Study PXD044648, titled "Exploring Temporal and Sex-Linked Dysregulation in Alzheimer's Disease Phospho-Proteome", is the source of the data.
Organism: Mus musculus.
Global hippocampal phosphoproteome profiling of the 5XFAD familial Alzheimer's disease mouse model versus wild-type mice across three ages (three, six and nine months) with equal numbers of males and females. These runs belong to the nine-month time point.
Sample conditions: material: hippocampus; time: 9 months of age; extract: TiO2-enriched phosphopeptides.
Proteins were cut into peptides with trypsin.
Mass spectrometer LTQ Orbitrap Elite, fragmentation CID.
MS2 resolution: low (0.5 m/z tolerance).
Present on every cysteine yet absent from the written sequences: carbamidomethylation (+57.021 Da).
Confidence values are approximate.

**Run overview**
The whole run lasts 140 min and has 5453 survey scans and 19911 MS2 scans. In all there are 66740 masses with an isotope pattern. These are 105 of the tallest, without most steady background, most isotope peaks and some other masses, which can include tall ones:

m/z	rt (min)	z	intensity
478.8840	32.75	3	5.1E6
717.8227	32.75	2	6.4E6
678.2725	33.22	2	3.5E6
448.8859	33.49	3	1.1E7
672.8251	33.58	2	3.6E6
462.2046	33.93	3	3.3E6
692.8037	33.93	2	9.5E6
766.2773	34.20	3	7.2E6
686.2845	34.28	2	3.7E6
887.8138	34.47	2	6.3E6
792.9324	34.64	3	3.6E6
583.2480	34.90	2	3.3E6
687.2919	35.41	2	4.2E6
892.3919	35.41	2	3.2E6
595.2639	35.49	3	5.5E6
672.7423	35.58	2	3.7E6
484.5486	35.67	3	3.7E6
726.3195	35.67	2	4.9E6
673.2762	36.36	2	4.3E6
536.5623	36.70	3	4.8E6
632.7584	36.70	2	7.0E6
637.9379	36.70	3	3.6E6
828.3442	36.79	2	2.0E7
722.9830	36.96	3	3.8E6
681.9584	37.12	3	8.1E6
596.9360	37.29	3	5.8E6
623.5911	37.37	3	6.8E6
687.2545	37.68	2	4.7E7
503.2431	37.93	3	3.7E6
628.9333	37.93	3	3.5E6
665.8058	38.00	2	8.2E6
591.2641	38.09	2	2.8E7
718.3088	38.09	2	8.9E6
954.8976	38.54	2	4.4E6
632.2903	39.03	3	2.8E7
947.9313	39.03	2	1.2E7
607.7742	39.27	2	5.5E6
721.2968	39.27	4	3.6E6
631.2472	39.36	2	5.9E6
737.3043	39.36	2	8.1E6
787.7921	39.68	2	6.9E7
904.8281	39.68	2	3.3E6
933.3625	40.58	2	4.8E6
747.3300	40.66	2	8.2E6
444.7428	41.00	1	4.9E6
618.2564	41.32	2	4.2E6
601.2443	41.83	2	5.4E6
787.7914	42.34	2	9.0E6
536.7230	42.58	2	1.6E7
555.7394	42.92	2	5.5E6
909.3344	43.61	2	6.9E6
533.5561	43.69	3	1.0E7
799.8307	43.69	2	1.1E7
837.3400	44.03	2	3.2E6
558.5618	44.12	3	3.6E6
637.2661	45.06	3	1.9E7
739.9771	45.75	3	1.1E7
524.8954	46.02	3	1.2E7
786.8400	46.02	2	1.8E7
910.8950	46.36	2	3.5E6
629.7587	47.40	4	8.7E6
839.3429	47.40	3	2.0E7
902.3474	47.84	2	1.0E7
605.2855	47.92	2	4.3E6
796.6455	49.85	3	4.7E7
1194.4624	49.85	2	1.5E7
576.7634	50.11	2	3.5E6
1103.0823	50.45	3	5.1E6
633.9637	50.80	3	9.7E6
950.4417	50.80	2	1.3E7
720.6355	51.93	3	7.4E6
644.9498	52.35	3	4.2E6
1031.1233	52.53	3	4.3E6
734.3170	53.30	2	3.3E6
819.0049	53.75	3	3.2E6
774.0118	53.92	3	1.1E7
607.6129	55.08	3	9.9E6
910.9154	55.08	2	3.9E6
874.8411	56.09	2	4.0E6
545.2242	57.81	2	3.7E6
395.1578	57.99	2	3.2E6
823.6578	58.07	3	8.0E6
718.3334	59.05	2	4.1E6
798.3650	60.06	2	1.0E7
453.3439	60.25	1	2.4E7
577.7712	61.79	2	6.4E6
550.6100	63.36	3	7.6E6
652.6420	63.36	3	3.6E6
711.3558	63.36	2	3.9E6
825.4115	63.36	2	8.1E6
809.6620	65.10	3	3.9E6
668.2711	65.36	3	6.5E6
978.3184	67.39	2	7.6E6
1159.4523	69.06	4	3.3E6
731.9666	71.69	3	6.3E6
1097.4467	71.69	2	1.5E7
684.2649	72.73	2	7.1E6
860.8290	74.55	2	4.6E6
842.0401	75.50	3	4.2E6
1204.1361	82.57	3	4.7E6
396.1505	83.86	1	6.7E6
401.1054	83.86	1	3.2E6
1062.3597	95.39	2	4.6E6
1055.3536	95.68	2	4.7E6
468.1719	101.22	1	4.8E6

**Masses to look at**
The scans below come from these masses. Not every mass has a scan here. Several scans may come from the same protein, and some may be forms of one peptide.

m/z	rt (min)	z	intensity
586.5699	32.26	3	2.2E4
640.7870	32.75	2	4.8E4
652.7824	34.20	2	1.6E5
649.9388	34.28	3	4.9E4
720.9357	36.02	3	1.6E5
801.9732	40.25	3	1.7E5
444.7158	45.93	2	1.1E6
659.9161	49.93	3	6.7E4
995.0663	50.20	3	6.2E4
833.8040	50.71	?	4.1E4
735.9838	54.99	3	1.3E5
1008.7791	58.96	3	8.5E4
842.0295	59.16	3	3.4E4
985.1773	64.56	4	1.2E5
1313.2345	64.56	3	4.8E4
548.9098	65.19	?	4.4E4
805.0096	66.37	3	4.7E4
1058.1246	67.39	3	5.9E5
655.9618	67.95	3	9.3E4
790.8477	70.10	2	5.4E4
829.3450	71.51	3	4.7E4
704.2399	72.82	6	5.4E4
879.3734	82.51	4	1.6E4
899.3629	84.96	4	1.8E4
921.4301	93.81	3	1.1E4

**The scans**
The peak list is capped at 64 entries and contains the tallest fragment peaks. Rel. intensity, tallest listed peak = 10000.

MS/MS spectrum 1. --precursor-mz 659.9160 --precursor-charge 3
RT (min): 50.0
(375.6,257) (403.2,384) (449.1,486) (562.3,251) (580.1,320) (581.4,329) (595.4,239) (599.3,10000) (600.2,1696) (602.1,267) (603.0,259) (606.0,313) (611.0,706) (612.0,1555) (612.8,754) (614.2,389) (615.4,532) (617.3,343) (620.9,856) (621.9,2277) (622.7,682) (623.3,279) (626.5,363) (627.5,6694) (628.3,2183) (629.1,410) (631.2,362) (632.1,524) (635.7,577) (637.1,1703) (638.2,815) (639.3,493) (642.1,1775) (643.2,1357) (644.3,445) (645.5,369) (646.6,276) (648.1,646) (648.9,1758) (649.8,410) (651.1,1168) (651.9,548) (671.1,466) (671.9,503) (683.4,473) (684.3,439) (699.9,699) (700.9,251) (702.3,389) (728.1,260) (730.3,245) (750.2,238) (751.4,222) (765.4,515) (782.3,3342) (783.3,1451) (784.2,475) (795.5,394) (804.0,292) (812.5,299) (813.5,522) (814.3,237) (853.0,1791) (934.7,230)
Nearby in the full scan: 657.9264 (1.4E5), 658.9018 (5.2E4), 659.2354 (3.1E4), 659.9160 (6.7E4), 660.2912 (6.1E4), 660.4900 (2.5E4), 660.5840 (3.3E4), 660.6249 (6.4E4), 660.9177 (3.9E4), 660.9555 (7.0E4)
Candidates, best first:
#1 SGEEEDSGS(ph)AAQLGMCNR, uncertain
#2 SGEEEDS(ph)GSAAQLGMCNR, outside chance
#3 S(ph)GEEEDSGSAAQLGMCNR, outside chance
Too few site-determining ions to place the modification firmly.
Peak identities, assuming the first:
  449.1 y3
  637.1 y5
  853.0 y15 2+
  403.2 b4
  651.1 b14-H3PO4 2+
  627.5 parent-H3PO4 3+
  638.2 y5 isotope

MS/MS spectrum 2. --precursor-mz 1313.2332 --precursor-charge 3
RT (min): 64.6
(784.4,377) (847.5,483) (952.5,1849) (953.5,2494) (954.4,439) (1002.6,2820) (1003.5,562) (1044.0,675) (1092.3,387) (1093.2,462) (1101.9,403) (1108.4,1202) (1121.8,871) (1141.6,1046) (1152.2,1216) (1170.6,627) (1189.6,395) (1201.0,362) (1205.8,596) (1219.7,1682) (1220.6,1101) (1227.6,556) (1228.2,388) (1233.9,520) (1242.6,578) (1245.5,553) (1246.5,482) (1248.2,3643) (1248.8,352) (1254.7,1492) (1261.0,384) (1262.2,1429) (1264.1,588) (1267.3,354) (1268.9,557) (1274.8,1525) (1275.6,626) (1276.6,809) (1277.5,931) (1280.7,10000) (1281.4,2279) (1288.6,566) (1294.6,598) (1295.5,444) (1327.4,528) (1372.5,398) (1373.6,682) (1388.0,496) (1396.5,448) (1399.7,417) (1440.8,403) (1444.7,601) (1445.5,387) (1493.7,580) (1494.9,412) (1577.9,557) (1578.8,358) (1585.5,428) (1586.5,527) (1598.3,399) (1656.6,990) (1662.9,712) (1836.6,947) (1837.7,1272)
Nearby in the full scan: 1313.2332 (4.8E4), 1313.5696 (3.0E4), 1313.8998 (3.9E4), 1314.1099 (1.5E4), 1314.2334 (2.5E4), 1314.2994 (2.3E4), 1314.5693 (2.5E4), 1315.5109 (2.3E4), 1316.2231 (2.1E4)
Candidates, best first:
#1 AAEDMPEAEQDLERAPT(ph)PGGGHPDS(ph)PGLPAPAGQQQR, probable
Peak identities:
  784.4 y7
  952.5 y9
  1219.7 y12
  1002.6 y20 2+
  1141.6 y22 2+
  1585.5 b14
  1656.6 b15
  1276.6 b24 2+
  1288.6 y13-H3PO4
  953.5 y20-H3PO4 2+
  1044.0 y21-H3PO4 2+
  1327.4 y26-H3PO4 2+
  1227.6 b24-H3PO4 2+
  1388.0 b27-H3PO4 2+
  1444.7 b28-H3PO4 2+
  1280.7 parent-H3PO4 3+
  1220.6 y12 isotope
  1586.5 b14 isotope

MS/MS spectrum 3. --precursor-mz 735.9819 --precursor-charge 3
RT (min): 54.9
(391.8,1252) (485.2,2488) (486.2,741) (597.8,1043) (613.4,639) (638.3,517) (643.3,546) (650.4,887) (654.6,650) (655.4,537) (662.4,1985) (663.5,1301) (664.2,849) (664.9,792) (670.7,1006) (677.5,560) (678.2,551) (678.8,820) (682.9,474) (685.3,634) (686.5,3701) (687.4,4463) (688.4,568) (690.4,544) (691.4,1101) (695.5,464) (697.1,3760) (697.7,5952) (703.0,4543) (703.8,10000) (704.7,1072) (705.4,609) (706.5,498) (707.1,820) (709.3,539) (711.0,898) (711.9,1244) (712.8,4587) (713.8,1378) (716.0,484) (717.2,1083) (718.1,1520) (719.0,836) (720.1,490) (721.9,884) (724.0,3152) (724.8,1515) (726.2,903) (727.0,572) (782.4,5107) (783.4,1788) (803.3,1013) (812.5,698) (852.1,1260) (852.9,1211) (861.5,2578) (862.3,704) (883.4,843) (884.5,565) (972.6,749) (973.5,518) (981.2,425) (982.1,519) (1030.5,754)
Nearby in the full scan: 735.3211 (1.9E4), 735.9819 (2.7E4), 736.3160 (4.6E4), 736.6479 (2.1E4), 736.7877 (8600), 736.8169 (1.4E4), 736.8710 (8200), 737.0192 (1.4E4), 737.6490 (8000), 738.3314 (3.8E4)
Candidates, best first:
#1 KRDS(ph)ES(ph)ESDETPTVPQLK, uncertain
#2 KRDS(ph)ESES(ph)DETPTVPQLK, outside chance
#3 KRDSES(ph)ES(ph)DETPTVPQLK, outside chance
Too few site-determining ions to place the modification firmly.
Peak identities, assuming the first:
  485.2 y4
  782.4 y7
  391.8 y7 2+
  883.4 y8
  597.8 b9 2+
  662.4 b10 2+
  712.8 b11 2+
  861.5 b14 2+
  687.4 b17 3+
  707.1 y13-H3PO4 2+
  678.2 b5-H2O
  613.4 b10-H3PO4 2+
  703.8 parent-H3PO4 3+
  486.2 y4 isotope
  783.4 y7 isotope
  884.5 y8 isotope

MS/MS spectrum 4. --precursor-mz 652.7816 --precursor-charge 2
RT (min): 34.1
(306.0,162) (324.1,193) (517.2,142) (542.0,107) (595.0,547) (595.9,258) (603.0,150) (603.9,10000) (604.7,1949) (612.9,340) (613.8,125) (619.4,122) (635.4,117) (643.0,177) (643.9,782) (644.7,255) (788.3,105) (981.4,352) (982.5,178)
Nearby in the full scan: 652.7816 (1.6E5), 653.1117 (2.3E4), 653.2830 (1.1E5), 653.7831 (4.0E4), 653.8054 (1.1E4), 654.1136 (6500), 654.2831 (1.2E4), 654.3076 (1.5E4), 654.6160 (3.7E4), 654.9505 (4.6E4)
Candidates, best first:
#1 RS(ph)PTHEMNPR, uncertain
Peak identities:
  981.4 y8
  788.3 b6
  603.9 parent-H3PO4 2+
  643.9 parent-H2O 2+
  982.5 y8 isotope

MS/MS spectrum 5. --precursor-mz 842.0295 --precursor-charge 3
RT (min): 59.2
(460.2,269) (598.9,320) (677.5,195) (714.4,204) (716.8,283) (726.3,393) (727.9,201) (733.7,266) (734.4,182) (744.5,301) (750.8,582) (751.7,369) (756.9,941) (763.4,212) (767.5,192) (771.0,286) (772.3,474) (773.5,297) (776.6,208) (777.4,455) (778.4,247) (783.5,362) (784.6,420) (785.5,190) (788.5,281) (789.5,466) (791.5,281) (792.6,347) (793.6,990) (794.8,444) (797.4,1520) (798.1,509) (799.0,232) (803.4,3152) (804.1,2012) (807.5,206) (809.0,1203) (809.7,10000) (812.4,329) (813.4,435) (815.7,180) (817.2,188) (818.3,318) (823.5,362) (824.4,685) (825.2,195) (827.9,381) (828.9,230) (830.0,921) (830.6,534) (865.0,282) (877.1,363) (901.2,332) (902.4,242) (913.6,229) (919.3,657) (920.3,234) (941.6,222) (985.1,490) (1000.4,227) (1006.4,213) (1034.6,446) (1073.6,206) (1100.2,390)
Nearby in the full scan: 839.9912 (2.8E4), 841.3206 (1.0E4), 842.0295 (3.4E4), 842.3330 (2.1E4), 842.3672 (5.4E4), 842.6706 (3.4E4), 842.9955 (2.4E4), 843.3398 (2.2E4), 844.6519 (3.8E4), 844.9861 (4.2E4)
Candidates, best first:
#1 S(ph)ASTESGFHNHTDTAEGDVLAAAR, uncertain
#2 SAS(ph)TESGFHNHTDTAEGDVLAAAR, outside chance
#3 SAST(ph)ESGFHNHTDTAEGDVLAAAR, outside chance
Too few site-determining ions to place the modification firmly.
Peak identities, assuming the first:
  772.3 y8
  1073.6 y11
  756.9 y22-H2O 3+
  1000.4 b10-H3PO4
  763.4 b15-H3PO4 2+
  803.4 b15-H2O 2+
  827.9 b16-H3PO4 2+
  809.7 parent-H3PO4 3+
  773.5 y8 isotope

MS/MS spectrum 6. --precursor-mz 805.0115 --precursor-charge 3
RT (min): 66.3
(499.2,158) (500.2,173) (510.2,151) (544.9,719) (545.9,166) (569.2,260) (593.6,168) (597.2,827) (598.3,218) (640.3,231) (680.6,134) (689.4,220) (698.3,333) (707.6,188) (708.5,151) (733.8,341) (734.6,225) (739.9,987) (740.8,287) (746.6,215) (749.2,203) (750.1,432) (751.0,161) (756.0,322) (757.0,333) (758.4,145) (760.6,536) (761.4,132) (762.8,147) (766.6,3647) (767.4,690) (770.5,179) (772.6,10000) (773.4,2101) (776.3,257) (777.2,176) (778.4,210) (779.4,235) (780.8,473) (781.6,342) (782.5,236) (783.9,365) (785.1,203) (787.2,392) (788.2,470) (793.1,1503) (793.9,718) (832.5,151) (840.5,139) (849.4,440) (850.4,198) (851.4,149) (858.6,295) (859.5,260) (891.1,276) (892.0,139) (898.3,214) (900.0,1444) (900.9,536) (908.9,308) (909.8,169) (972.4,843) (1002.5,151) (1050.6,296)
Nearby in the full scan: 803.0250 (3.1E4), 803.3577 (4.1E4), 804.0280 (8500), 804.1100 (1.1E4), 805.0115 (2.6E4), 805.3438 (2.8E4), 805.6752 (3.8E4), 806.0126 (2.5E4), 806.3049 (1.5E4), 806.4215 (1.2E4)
Candidates, best first:
#1 RDYGEELRS(ph)PMTSLTPGES(ph)K, favoured
#2 RDYGEELRS(ph)PMTSLT(ph)PGESK, outside chance
Too few site-determining ions to place the modification firmly.
Peak identities, assuming the first:
  597.2 y5
  698.3 y6
  898.3 y8
  1050.6 b18 2+
  766.6 y13-H2O 2+
  544.9 b9-H3PO4 2+
  900.0 b15-H2O 2+
  772.6 parent-H3PO4 3+
  598.3 y5 isotope

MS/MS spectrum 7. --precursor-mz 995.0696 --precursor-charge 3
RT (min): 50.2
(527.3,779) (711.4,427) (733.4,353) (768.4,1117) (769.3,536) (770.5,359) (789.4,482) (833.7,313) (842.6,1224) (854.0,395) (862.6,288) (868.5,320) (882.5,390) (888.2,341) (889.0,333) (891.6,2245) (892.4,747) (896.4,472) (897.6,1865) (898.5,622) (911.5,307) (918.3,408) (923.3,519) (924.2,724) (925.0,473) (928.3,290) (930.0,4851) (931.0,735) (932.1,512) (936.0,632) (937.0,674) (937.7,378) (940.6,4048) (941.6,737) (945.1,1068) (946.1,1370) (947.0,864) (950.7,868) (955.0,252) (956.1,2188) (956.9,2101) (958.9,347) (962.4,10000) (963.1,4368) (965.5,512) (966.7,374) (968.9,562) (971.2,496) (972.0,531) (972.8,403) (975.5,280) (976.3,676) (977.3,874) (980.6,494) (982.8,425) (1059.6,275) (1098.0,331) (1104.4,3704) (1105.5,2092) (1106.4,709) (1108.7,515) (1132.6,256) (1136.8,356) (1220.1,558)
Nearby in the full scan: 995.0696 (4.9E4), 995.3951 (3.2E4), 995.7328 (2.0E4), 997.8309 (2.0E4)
Candidates, best first:
#1 RLDCEDVTDPSTEHS(ph)S(ph)PEGPSPGPTR, uncertain
#2 RLDCEDVTDPS(ph)TEHSS(ph)PEGPSPGPTR, outside chance
#3 RLDCEDVTDPST(ph)EHSS(ph)PEGPSPGPTR, outside chance
Too few site-determining ions to place the modification firmly.
Peak identities, assuming the first:
  711.4 y7
  768.4 y8
  897.6 y9
  940.6 y17 2+
  1098.0 y20 2+
  1104.4 b9
  977.3 y10-NH3
  1059.6 b18-H3PO4 2+
  891.6 y17-H3PO4 2+ or y16 2+
  962.4 parent-H3PO4 3+
  769.3 y8 isotope
  898.5 y9 isotope
  1105.5 b9 isotope

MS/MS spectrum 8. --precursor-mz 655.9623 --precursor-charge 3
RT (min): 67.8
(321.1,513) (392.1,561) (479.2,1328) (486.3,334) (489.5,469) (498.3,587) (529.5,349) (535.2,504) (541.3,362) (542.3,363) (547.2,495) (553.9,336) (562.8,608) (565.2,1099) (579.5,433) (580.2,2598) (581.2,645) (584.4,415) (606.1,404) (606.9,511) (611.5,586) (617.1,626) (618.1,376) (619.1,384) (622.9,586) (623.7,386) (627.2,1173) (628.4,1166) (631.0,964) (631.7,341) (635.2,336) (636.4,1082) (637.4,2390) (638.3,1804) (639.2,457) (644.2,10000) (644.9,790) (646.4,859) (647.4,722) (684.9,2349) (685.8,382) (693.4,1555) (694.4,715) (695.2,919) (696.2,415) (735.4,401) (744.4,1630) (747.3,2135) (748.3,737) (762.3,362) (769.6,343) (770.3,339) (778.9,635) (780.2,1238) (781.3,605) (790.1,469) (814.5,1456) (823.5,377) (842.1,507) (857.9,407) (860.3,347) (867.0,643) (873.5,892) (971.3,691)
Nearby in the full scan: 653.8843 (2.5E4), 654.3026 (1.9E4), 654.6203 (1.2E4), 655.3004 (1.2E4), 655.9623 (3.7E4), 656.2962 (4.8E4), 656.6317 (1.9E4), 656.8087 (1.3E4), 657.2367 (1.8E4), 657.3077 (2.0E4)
Candidates, best first:
#1 TTS(ph)PDLFESQSLTSASSK, favoured
#2 T(ph)TSPDLFESQSLTSASSK, outside chance
#3 TT(ph)SPDLFESQSLTSASSK, outside chance
Too few site-determining ions to place the modification firmly.
Peak identities, assuming the first:
  321.1 y3
  392.1 y4
  479.2 y5
  580.2 y6
  693.4 y7
  780.2 y8
  498.3 y10 2+
  562.8 y11 2+
  636.4 y12 2+
  695.2 b6
  971.3 b8
  637.4 b11 2+
  744.4 b13 2+
  627.2 y12-H2O 2+
  684.9 b12-H2O 2+
  814.5 b15-H2O 2+
  873.5 y16-H2O 2+ or b8-H3PO4
  581.2 y6 isotope
  694.4 y7 isotope
  696.2 b6 isotope
  781.3 y8 isotope

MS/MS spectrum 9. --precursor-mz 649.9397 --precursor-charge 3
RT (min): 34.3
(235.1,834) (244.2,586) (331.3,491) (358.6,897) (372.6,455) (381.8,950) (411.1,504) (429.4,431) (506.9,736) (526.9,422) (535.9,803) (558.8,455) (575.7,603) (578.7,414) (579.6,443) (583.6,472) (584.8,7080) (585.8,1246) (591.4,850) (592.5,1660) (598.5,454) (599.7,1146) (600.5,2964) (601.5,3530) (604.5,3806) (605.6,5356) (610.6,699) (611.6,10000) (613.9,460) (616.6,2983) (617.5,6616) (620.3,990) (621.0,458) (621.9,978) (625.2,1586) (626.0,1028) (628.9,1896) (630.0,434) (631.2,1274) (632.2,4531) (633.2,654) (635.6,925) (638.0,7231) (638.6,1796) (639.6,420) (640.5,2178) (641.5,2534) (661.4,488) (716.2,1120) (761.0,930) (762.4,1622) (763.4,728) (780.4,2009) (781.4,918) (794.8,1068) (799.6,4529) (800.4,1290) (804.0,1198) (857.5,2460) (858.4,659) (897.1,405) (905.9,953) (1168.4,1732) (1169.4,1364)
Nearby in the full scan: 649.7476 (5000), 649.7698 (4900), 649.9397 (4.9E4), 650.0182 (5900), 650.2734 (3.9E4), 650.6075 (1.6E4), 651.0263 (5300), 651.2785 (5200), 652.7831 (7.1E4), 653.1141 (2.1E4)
Candidates, best first:
#1 HPASAQSTPSST(ph)PHAS(ph)PK, uncertain
#2 HPASAQSTPS(ph)STPHAS(ph)PK, outside chance
#3 HPASAQSTPSS(ph)TPHAS(ph)PK, outside chance
Too few site-determining ions to place the modification firmly.
Peak identities, assuming the first:
  244.2 y2
  411.1 y3
  716.2 y6
  358.6 y6 2+
  1168.4 y10
  584.8 y10 2+
  635.6 y11 2+
  857.5 y16 2+
  905.9 y17 2+
  604.5 y17 3+
  235.1 b2
  780.4 b8
  601.5 b17 3+
  575.7 y10-H2O 2+
  661.4 b7-H2O
  762.4 b8-H2O
  804.0 b16-H3PO4 2+
  535.9 y10-H3PO4 2+ or y9 2+
  616.6 b13-H3PO4 2+ or b12 2+
  617.5 parent-H3PO4 3+
  781.4 b8 isotope
  1169.4 y10 isotope

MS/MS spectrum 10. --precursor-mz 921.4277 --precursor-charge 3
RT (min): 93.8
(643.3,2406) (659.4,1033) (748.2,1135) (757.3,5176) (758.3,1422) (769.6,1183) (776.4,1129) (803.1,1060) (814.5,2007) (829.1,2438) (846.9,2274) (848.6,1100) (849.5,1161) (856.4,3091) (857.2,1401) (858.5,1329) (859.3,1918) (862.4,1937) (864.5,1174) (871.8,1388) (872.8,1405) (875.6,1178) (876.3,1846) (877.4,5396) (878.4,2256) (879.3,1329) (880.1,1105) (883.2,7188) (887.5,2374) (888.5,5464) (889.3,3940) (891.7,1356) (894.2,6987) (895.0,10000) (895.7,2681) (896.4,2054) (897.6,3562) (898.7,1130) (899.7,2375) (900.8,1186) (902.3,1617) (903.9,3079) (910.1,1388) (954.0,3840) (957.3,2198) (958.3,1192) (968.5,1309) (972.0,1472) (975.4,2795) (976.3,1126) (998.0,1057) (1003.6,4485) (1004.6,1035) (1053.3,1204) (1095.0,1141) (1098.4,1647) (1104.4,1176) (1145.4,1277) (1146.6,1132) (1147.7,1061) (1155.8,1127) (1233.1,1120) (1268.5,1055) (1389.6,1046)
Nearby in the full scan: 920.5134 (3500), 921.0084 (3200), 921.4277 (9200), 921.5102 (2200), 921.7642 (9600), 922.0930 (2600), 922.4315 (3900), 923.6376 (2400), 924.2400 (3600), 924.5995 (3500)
Candidates, best first:
#1 S(ph)SGTASSVAFT(ph)PLQGLEIVNPQAAEK, uncertain
#2 SS(ph)GTASSVAFT(ph)PLQGLEIVNPQAAEK, outside chance
#3 SSGTAS(ph)SVAFT(ph)PLQGLEIVNPQAAEK, outside chance
#4 SSGT(ph)ASSVAFT(ph)PLQGLEIVNPQAAEK, outside chance
Too few site-determining ions to place the modification firmly.
Peak identities, assuming the first:
  643.3 y6
  856.4 y8
  1098.4 y10
  894.2 y16 2+
  968.5 y17 2+
  1053.3 y19 2+
  975.4 b10
  776.4 b15 2+
  897.6 b17 2+
  954.0 b18 2+
  877.4 b10-H3PO4
  957.3 b10-H2O
  848.6 b17-H3PO4 2+
  757.3 b8 or y7
  1003.6 y18 2+ or b19 2+
  857.2 y8 isotope
  878.4 b10-H3PO4 isotope
  958.3 b10-H2O isotope
  976.3 b10 isotope

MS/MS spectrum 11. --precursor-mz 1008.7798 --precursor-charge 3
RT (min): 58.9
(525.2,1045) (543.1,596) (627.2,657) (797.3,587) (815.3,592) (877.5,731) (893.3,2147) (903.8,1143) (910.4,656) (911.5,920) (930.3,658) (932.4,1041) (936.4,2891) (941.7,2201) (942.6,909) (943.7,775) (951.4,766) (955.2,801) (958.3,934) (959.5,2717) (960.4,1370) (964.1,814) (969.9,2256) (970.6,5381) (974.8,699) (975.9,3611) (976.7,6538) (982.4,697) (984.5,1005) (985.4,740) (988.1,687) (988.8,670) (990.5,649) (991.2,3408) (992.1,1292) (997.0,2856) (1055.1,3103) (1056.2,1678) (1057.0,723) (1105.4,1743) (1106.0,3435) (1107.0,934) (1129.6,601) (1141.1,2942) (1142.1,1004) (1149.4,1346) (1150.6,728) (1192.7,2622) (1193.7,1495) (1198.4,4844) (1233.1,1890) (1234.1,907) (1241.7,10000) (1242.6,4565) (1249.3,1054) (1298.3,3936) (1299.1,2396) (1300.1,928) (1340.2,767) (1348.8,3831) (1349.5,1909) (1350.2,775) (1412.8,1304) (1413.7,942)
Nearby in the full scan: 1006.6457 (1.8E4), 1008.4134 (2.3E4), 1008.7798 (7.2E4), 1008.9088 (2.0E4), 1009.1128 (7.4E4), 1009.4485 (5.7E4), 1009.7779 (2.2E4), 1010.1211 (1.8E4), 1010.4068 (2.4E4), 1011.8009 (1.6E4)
Candidates, best first:
#1 AEGATLSNATGAVESTSQAGDRGS(ph)VSSYDR, favoured
#2 AEGATLSNATGAVESTSQAGDRGSVS(ph)SYDR, outside chance
#3 AEGATLSNATGAVESTSQAGDRGSVSS(ph)YDR, outside chance
Too few site-determining ions to place the modification firmly.
Peak identities, assuming the first:
  627.2 y5
  893.3 y7
  1349.5 y12
  941.7 y17 2+
  991.2 y18 2+
  1055.1 y20 2+
  1105.4 y21 2+
  1198.4 y23 2+
  1241.7 y24 2+
  1298.3 y25 2+
  1348.8 y26 2+
  1412.8 y28 2+
  543.1 b6
  815.3 b9
  1192.7 y24-H3PO4 2+
  1249.3 y25-H3PO4 2+
  525.2 b6-H2O
  797.3 b9-H2O
  932.4 y8-H2O or y17-H2O 2+
  1141.1 y22 2+ or b24-H2O 2+
  975.9 parent-H3PO4 3+

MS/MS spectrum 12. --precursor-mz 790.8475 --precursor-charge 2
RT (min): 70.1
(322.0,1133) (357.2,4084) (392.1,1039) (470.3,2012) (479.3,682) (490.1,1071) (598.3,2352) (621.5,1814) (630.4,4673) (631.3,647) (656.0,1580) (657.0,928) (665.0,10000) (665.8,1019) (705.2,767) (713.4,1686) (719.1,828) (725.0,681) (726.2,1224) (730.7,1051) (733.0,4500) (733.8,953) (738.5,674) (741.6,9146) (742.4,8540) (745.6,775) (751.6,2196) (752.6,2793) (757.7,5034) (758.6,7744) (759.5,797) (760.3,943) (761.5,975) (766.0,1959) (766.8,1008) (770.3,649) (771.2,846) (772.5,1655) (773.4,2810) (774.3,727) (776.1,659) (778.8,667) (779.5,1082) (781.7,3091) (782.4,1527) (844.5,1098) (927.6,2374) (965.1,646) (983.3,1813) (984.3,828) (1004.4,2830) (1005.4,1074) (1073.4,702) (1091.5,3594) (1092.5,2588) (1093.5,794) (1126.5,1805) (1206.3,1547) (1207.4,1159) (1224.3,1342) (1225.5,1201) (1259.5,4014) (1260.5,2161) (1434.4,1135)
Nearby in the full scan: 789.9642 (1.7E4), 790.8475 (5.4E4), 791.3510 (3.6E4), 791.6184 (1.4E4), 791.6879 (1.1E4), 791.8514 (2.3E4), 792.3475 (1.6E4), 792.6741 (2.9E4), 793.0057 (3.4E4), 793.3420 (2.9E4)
Candidates, best first:
#1 GPS(ph)PASCMDQLPIK, secure
Peak identities:
  357.2 y3
  470.3 y4
  598.3 y5
  713.4 y6
  844.5 y7
  1004.4 y8
  1091.5 y9
  1259.5 y11
  630.4 y11 2+
  322.0 b3
  490.1 b5
  983.3 b9
  1224.3 b11
  1434.4 b13
  1073.4 y9-H2O
  665.0 y12-H3PO4 2+
  392.1 b5-H3PO4
  479.3 b6-H3PO4
  770.3 b8-H3PO4
  965.1 b9-H2O
  1126.5 b11-H3PO4
  1206.3 b11-H2O
  741.6 parent-H3PO4 2+
  781.7 parent-H2O 2+
  984.3 b9 isotope
  1005.4 y8 isotope
  1092.5 y9 isotope
  1225.5 b11 isotope
  1260.5 y11 isotope

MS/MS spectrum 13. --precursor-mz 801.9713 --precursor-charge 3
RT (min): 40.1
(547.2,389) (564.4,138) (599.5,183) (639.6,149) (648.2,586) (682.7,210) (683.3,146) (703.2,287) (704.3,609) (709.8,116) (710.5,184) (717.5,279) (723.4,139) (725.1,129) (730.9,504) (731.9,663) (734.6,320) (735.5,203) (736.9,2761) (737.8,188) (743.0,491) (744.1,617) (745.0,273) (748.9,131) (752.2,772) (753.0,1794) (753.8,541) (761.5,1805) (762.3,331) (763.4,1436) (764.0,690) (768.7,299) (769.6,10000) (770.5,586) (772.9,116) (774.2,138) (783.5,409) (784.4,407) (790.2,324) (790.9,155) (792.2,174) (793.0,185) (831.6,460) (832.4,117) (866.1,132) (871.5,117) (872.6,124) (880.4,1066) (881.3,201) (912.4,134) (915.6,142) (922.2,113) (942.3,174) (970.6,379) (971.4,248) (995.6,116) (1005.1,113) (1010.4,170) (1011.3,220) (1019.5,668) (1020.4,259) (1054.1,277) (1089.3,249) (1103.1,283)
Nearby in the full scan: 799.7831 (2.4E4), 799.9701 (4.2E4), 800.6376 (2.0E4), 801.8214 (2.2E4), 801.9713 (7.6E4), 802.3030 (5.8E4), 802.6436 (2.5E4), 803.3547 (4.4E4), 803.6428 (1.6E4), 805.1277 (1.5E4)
Candidates, best first:
#1 AKS(ph)PT(ph)PSLS(ph)PARNS(ph)DQEGGGK, probable
Peak identities:
  731.9 y13 2+
  880.4 y16 2+
  1019.5 y18 2+
  1103.1 y19 2+
  717.5 b12 2+
  1054.1 y19-H3PO4 2+
  547.2 b5-H3PO4
  1011.3 b9-H3PO4
  769.6 parent-H3PO4 3+

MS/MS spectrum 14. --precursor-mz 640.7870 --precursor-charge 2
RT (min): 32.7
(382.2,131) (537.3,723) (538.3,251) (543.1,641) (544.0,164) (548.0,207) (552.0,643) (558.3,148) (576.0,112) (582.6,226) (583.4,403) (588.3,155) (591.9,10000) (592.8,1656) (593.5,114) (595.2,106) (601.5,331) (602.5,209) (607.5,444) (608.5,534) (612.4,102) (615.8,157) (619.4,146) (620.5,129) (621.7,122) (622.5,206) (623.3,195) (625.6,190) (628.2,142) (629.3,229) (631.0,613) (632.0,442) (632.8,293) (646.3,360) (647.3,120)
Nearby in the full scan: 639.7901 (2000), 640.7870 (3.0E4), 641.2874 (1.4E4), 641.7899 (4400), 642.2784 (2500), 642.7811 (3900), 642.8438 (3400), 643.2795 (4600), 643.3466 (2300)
Candidates, best first:
#1 RRS(ph)PS(ph)PPPAR, uncertain
Peak identities:
  537.3 y5
  646.3 b5-H3PO4
  591.9 parent-H3PO4 2+
  538.3 y5 isotope
  647.3 b5-H3PO4 isotope

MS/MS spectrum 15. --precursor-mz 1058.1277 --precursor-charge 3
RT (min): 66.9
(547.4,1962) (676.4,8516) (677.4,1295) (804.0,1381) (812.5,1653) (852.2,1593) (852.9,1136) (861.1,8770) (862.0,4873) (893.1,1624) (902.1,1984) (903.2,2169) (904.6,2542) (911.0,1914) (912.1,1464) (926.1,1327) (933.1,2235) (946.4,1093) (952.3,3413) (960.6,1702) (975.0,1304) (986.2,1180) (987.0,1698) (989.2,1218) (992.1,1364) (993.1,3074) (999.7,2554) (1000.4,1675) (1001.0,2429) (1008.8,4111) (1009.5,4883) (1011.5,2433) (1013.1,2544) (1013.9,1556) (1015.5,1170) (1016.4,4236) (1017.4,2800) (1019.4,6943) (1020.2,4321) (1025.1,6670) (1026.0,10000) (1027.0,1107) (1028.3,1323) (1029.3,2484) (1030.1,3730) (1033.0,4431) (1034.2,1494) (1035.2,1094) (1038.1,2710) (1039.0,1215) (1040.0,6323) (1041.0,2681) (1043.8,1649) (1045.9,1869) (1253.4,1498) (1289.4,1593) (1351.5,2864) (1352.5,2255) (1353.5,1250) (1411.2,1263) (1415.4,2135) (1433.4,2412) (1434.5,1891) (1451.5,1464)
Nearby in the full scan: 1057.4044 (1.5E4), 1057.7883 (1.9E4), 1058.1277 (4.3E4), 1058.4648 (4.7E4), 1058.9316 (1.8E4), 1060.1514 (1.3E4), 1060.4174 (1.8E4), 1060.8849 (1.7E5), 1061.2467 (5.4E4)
Candidates, best first:
#1 EESLAREDS(ph)PLGSPGSQPGT(ph)PDEQPVFGK as its M+1 isotope, uncertain
#2 EES(ph)LAREDSPLGSPGSQPGT(ph)PDEQPVFGK as its M+1 isotope, outside chance
#3 EESLAREDSPLGS(ph)PGSQPGT(ph)PDEQPVFGK as its M+1 isotope, outside chance
Too few site-determining ions to place the modification firmly.
Peak identities, assuming the first:
  547.4 y5
  1016.4 y9
  1351.5 y12
  676.4 y12 2+
  812.5 y15 2+
  861.1 y16 2+
  904.6 y17 2+
  933.1 y18 2+
  1038.1 y20 2+
  1451.5 b13
  911.0 b17 2+
  1411.2 b26 2+
  989.2 y20-H3PO4 2+ or y19 2+
  1025.1 parent-H3PO4 3+
  1017.4 y9 isotope
  1352.5 y12 isotope

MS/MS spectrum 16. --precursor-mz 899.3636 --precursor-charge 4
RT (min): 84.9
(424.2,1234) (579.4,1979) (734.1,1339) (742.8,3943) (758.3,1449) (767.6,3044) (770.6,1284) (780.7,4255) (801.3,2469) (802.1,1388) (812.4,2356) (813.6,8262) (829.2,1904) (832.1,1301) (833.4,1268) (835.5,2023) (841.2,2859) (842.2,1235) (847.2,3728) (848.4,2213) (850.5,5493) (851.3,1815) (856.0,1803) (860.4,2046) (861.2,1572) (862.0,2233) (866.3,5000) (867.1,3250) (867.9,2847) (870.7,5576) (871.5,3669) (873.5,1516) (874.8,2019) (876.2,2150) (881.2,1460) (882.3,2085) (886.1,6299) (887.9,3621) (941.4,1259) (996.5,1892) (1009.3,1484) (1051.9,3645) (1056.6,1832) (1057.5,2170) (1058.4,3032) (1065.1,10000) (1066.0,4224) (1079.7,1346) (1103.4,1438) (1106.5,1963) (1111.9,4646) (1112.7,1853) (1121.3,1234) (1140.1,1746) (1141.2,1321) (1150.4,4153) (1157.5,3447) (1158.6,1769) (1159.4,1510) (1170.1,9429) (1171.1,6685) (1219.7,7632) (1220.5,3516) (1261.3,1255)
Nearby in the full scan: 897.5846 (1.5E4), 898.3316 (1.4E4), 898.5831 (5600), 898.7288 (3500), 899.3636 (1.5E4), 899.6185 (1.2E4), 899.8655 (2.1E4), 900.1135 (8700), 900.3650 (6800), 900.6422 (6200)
Candidates, best first:
#1 HS(ph)AESSTSEDNS(ph)PEHPYLPLVTDEDSWYNK, outside chance
#2 HSAES(ph)STSEDNS(ph)PEHPYLPLVTDEDSWYNK, outside chance
#3 HSAESS(ph)TSEDNS(ph)PEHPYLPLVTDEDSWYNK, outside chance
#4 HSAESSTS(ph)EDNS(ph)PEHPYLPLVTDEDSWYNK, outside chance
Too few site-determining ions to place the modification firmly.
Peak identities, assuming the first:
  424.2 y3
  812.4 y6
  941.4 y7
  1157.5 y9
  579.4 y9 2+
  734.1 y12 2+
  1065.1 b18 2+
  742.8 b19 3+
  1170.1 b20 2+
  1219.7 b21 2+
  813.6 b21 3+
  847.2 b22 3+
  1150.4 b29 3+
  1121.3 b20-H3PO4 2+
  1056.6 y8 or b18-NH3 2+
  1158.6 y9 isotope

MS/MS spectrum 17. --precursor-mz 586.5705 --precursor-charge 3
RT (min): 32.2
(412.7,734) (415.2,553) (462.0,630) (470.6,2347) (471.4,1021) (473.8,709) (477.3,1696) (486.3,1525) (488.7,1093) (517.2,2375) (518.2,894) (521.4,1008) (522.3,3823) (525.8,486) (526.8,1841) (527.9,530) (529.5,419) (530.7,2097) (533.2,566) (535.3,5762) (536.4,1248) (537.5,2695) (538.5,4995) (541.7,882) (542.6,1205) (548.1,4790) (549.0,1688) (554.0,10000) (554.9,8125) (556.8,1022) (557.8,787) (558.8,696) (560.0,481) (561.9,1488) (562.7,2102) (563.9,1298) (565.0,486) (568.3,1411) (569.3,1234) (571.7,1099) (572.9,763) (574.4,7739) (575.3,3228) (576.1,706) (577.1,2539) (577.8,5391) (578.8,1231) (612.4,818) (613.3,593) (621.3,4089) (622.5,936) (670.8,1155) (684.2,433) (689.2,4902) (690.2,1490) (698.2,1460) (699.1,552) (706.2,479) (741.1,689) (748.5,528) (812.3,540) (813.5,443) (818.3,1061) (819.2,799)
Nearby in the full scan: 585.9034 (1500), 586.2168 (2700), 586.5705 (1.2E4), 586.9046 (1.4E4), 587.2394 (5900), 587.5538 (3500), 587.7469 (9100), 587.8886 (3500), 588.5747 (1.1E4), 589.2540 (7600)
Candidates, best first:
#1 RSS(ph)SAENQEGDPGTDK, outside chance
#2 RS(ph)SSAENQEGDPGTDK, outside chance
#3 RSSS(ph)AENQEGDPGTDK, outside chance
Too few site-determining ions to place the modification firmly.
Peak identities, assuming the first:
  517.2 y5
  689.2 y7
  818.3 y8
  473.8 y9 2+
  530.7 y10 2+
  812.3 b7
  470.6 b8 2+
  535.3 b9 2+
  621.3 b11 2+
  486.3 b9-H3PO4 2+
  698.2 b6 or b13 2+
  554.0 parent-H3PO4 3+
  518.2 y5 isotope
  690.2 y7 isotope

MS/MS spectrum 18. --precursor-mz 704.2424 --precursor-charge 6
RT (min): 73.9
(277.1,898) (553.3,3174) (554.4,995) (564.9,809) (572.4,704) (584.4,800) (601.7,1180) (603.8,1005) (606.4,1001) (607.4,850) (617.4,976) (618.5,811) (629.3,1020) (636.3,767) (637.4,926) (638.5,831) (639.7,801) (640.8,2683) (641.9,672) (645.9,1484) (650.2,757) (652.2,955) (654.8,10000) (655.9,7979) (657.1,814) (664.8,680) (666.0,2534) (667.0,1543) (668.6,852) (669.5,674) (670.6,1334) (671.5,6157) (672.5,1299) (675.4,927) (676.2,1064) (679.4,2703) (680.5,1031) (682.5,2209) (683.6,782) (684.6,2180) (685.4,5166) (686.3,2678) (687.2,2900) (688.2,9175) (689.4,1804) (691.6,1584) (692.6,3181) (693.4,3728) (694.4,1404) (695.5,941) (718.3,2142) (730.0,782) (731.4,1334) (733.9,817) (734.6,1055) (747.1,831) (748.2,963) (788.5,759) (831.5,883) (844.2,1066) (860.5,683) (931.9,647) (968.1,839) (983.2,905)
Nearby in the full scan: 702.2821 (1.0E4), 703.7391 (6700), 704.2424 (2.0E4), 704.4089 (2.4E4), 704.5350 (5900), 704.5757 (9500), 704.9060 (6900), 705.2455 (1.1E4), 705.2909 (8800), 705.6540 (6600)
Candidates, best first:
#1 KEDS(ph)DEDEDEEDEDDS(ph)DEDEDDEEEDEFEPPIVK, probable
Peak identities:
  553.3 y5
  682.5 y6
  788.5 y13 2+
  968.1 y16 2+
  572.4 b9 2+
  652.2 b11-H3PO4 2+
  688.2 parent-H3PO4 6+
  554.4 y5 isotope
  683.6 y6 isotope

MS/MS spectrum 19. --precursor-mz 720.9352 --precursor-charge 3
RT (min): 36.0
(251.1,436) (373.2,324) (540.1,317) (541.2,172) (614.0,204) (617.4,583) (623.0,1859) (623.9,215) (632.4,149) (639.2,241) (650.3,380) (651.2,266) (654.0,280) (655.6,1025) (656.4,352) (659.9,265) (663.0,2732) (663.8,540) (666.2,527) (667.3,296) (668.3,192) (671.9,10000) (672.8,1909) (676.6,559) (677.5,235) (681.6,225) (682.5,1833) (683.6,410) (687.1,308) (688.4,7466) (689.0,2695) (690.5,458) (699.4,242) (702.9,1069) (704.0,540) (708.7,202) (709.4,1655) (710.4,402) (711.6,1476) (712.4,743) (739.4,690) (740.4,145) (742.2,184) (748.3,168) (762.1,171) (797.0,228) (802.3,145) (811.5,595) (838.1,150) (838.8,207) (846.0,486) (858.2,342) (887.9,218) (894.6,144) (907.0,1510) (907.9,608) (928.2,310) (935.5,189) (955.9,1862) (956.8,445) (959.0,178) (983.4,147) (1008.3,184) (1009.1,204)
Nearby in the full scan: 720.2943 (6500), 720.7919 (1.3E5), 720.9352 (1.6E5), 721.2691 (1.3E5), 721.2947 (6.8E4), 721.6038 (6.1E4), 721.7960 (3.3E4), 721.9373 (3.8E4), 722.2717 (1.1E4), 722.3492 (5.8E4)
Candidates, best first:
#1 LHHYDERS(ph)DGESDS(ph)PEK, probable
#2 LHHYDERS(ph)DGES(ph)DSPEK, outside chance
Too few site-determining ions to place the modification firmly.
Peak identities, assuming the first:
  373.2 y3
  540.1 y4
  928.2 y8
  955.9 y15 2+
  251.1 b2
  666.2 b5
  617.4 b9 2+
  811.5 b13 2+
  699.4 y12-H3PO4 2+
  907.0 y15-H3PO4 2+
  846.0 b14-H3PO4 2+
  688.4 parent-H3PO4 3+
  667.3 b5 isotope

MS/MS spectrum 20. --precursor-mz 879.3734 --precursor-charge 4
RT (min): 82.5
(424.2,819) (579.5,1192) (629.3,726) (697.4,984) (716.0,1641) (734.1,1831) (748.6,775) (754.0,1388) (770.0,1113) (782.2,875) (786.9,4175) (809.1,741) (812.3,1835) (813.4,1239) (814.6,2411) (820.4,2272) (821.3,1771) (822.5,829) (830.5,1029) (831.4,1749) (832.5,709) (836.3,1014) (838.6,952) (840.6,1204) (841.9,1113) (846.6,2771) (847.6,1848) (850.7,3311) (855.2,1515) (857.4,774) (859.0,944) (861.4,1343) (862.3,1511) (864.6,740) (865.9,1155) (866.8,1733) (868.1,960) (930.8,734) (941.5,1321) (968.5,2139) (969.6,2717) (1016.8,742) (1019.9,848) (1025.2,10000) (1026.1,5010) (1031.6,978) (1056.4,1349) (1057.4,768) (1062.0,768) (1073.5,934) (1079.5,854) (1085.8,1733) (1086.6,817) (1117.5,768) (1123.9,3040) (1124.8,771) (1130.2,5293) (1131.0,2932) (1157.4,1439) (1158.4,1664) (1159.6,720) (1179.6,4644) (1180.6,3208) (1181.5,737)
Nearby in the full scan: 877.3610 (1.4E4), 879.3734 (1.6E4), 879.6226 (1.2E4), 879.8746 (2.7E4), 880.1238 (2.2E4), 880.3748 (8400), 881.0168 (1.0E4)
Candidates, best first:
#1 HSAESSTSEDNS(ph)PEHPYLPLVTDEDSWYNK, uncertain
#2 HS(ph)AESSTSEDNSPEHPYLPLVTDEDSWYNK, outside chance
#3 HSAES(ph)STSEDNSPEHPYLPLVTDEDSWYNK, outside chance
#4 HSAESS(ph)TSEDNSPEHPYLPLVTDEDSWYNK, outside chance
Too few site-determining ions to place the modification firmly.
Peak identities, assuming the first:
  424.2 y3
  697.4 y5
  812.3 y6
  941.5 y7
  1056.4 y8
  1157.4 y9
  579.5 y9 2+
  734.1 y12 2+
  770.0 b14 2+
  838.6 b15 2+
  968.5 b17 2+
  1025.2 b18 2+
  1073.5 b19 2+
  1130.2 b20 2+
  1179.6 b21 2+
  786.9 b21 3+
  1123.9 b29 3+
  855.2 parent-H3PO4 4+
  813.4 y6 isotope
  1057.4 y8 isotope

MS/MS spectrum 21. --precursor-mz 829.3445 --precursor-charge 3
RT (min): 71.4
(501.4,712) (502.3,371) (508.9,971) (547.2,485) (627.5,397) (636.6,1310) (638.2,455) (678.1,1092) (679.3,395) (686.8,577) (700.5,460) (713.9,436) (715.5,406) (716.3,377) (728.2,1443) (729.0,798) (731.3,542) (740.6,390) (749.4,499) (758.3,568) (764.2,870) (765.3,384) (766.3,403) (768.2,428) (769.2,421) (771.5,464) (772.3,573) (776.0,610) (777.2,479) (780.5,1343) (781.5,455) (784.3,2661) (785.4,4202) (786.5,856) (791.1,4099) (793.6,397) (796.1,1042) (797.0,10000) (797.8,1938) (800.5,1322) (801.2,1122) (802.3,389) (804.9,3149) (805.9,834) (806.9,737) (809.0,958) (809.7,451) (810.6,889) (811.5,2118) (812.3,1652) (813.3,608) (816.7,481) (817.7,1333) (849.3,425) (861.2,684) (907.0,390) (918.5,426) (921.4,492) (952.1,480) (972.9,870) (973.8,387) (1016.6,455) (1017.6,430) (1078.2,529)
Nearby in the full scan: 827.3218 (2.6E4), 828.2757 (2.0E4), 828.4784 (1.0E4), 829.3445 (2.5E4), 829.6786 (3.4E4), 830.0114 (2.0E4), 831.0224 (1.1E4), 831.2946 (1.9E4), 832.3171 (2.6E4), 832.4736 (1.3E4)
Candidates, best first:
#1 EDSPLGS(ph)PGS(ph)QPGTPDEQPVFGK, uncertain
#2 EDSPLGS(ph)PGSQPGT(ph)PDEQPVFGK, outside chance
#3 EDS(ph)PLGSPGS(ph)QPGTPDEQPVFGK, outside chance
#4 EDS(ph)PLGSPGSQPGT(ph)PDEQPVFGK, outside chance
Too few site-determining ions to place the modification firmly.
Peak identities, assuming the first:
  547.2 y5
  1016.6 y9
  508.9 y9 2+
  700.5 y13 2+
  972.9 y18 2+
  766.3 b7
  636.6 y12 2+ or b13-H3PO4 2+
  784.3 b15 2+ or y14 2+
  797.0 parent-H3PO4 3+

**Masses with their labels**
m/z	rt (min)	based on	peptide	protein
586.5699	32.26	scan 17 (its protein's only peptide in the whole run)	RSS(ph)SAENQEGDPGTDK (site uncertain)	Nsd2 (rests on one peptide)
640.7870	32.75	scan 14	RRS(ph)PS(ph)PPPAR (uncertain)	Srrm1, if the peptide is right
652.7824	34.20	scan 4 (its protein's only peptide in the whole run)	RS(ph)PTHEMNPR (uncertain)	Opalin, if the peptide is right (rests on one peptide)
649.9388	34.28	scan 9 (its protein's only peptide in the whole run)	HPASAQSTPSST(ph)PHAS(ph)PK (site uncertain)	P33monox (rests on one peptide)
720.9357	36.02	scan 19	LHHYDERS(ph)DGESDS(ph)PEK (site uncertain)	Apba1
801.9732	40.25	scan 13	AKS(ph)PT(ph)PSLS(ph)PARNS(ph)DQEGGGK	Srrm1
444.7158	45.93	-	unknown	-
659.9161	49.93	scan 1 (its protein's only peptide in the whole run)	SGEEEDSGS(ph)AAQLGMCNR (site uncertain)	Htt (rests on one peptide)
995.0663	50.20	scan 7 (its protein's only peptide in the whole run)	RLDCEDVTDPSTEHS(ph)S(ph)PEGPSPGPTR (site uncertain)	Tmem200c (rests on one peptide)
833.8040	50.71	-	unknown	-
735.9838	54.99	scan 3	KRDS(ph)ES(ph)ESDETPTVPQLK (site uncertain)	Dkc1
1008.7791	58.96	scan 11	AEGATLSNATGAVESTSQAGDRGS(ph)VSSYDR (site uncertain)	Pacsin1
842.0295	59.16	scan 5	S(ph)ASTESGFHNHTDTAEGDVLAAAR (site uncertain)	Apba1
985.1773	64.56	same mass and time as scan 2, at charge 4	AAEDMPEAEQDLERAPT(ph)PGGGHPDS(ph)PGLPAPAGQQQR	Apba1
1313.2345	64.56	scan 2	AAEDMPEAEQDLERAPT(ph)PGGGHPDS(ph)PGLPAPAGQQQR	Apba1
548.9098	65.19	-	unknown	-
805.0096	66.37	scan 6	RDYGEELRS(ph)PMTSLTPGES(ph)K (uncertain)	Syt11, if the peptide is right
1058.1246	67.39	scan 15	EESLAREDS(ph)PLGSPGSQPGT(ph)PDEQPVFGK as its M+1 isotope (site uncertain)	Ermn
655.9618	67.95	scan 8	TTS(ph)PDLFESQSLTSASSK (site uncertain)	Epn2
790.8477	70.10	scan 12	GPS(ph)PASCMDQLPIK	Syt11
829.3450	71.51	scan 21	EDSPLGS(ph)PGS(ph)QPGTPDEQPVFGK (site uncertain)	Ermn
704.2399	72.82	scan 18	KEDS(ph)DEDEDEEDEDDS(ph)DEDEDDEEEDEFEPPIVK	Ncl
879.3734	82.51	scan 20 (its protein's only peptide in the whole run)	HSAESSTSEDNS(ph)PEHPYLPLVTDEDSWYNK (site uncertain)	Rundc3a (rests on one peptide)
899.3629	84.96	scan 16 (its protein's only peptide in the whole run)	HS(ph)AESSTSEDNS(ph)PEHPYLPLVTDEDSWYNK (only a guess)	Rundc3a, if the peptide is right (rests on one peptide)
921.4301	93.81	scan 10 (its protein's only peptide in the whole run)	S(ph)SGTASSVAFT(ph)PLQGLEIVNPQAAEK (site uncertain)	Prpf31 (rests on one peptide)

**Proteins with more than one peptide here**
- Scans 2, 5 and 19: 3 peptides of Amyloid-beta A4 precursor protein-binding family A member 1 (Apba1, B2RUJ5). These scans cover residues 82-105, 239-255 and 293-329 of its 842 residues.
- Scans 15 and 21: 2 peptides of Ermin (Ermn, Q5EBJ4). These scans cover residues 215-243 of its 281 residues.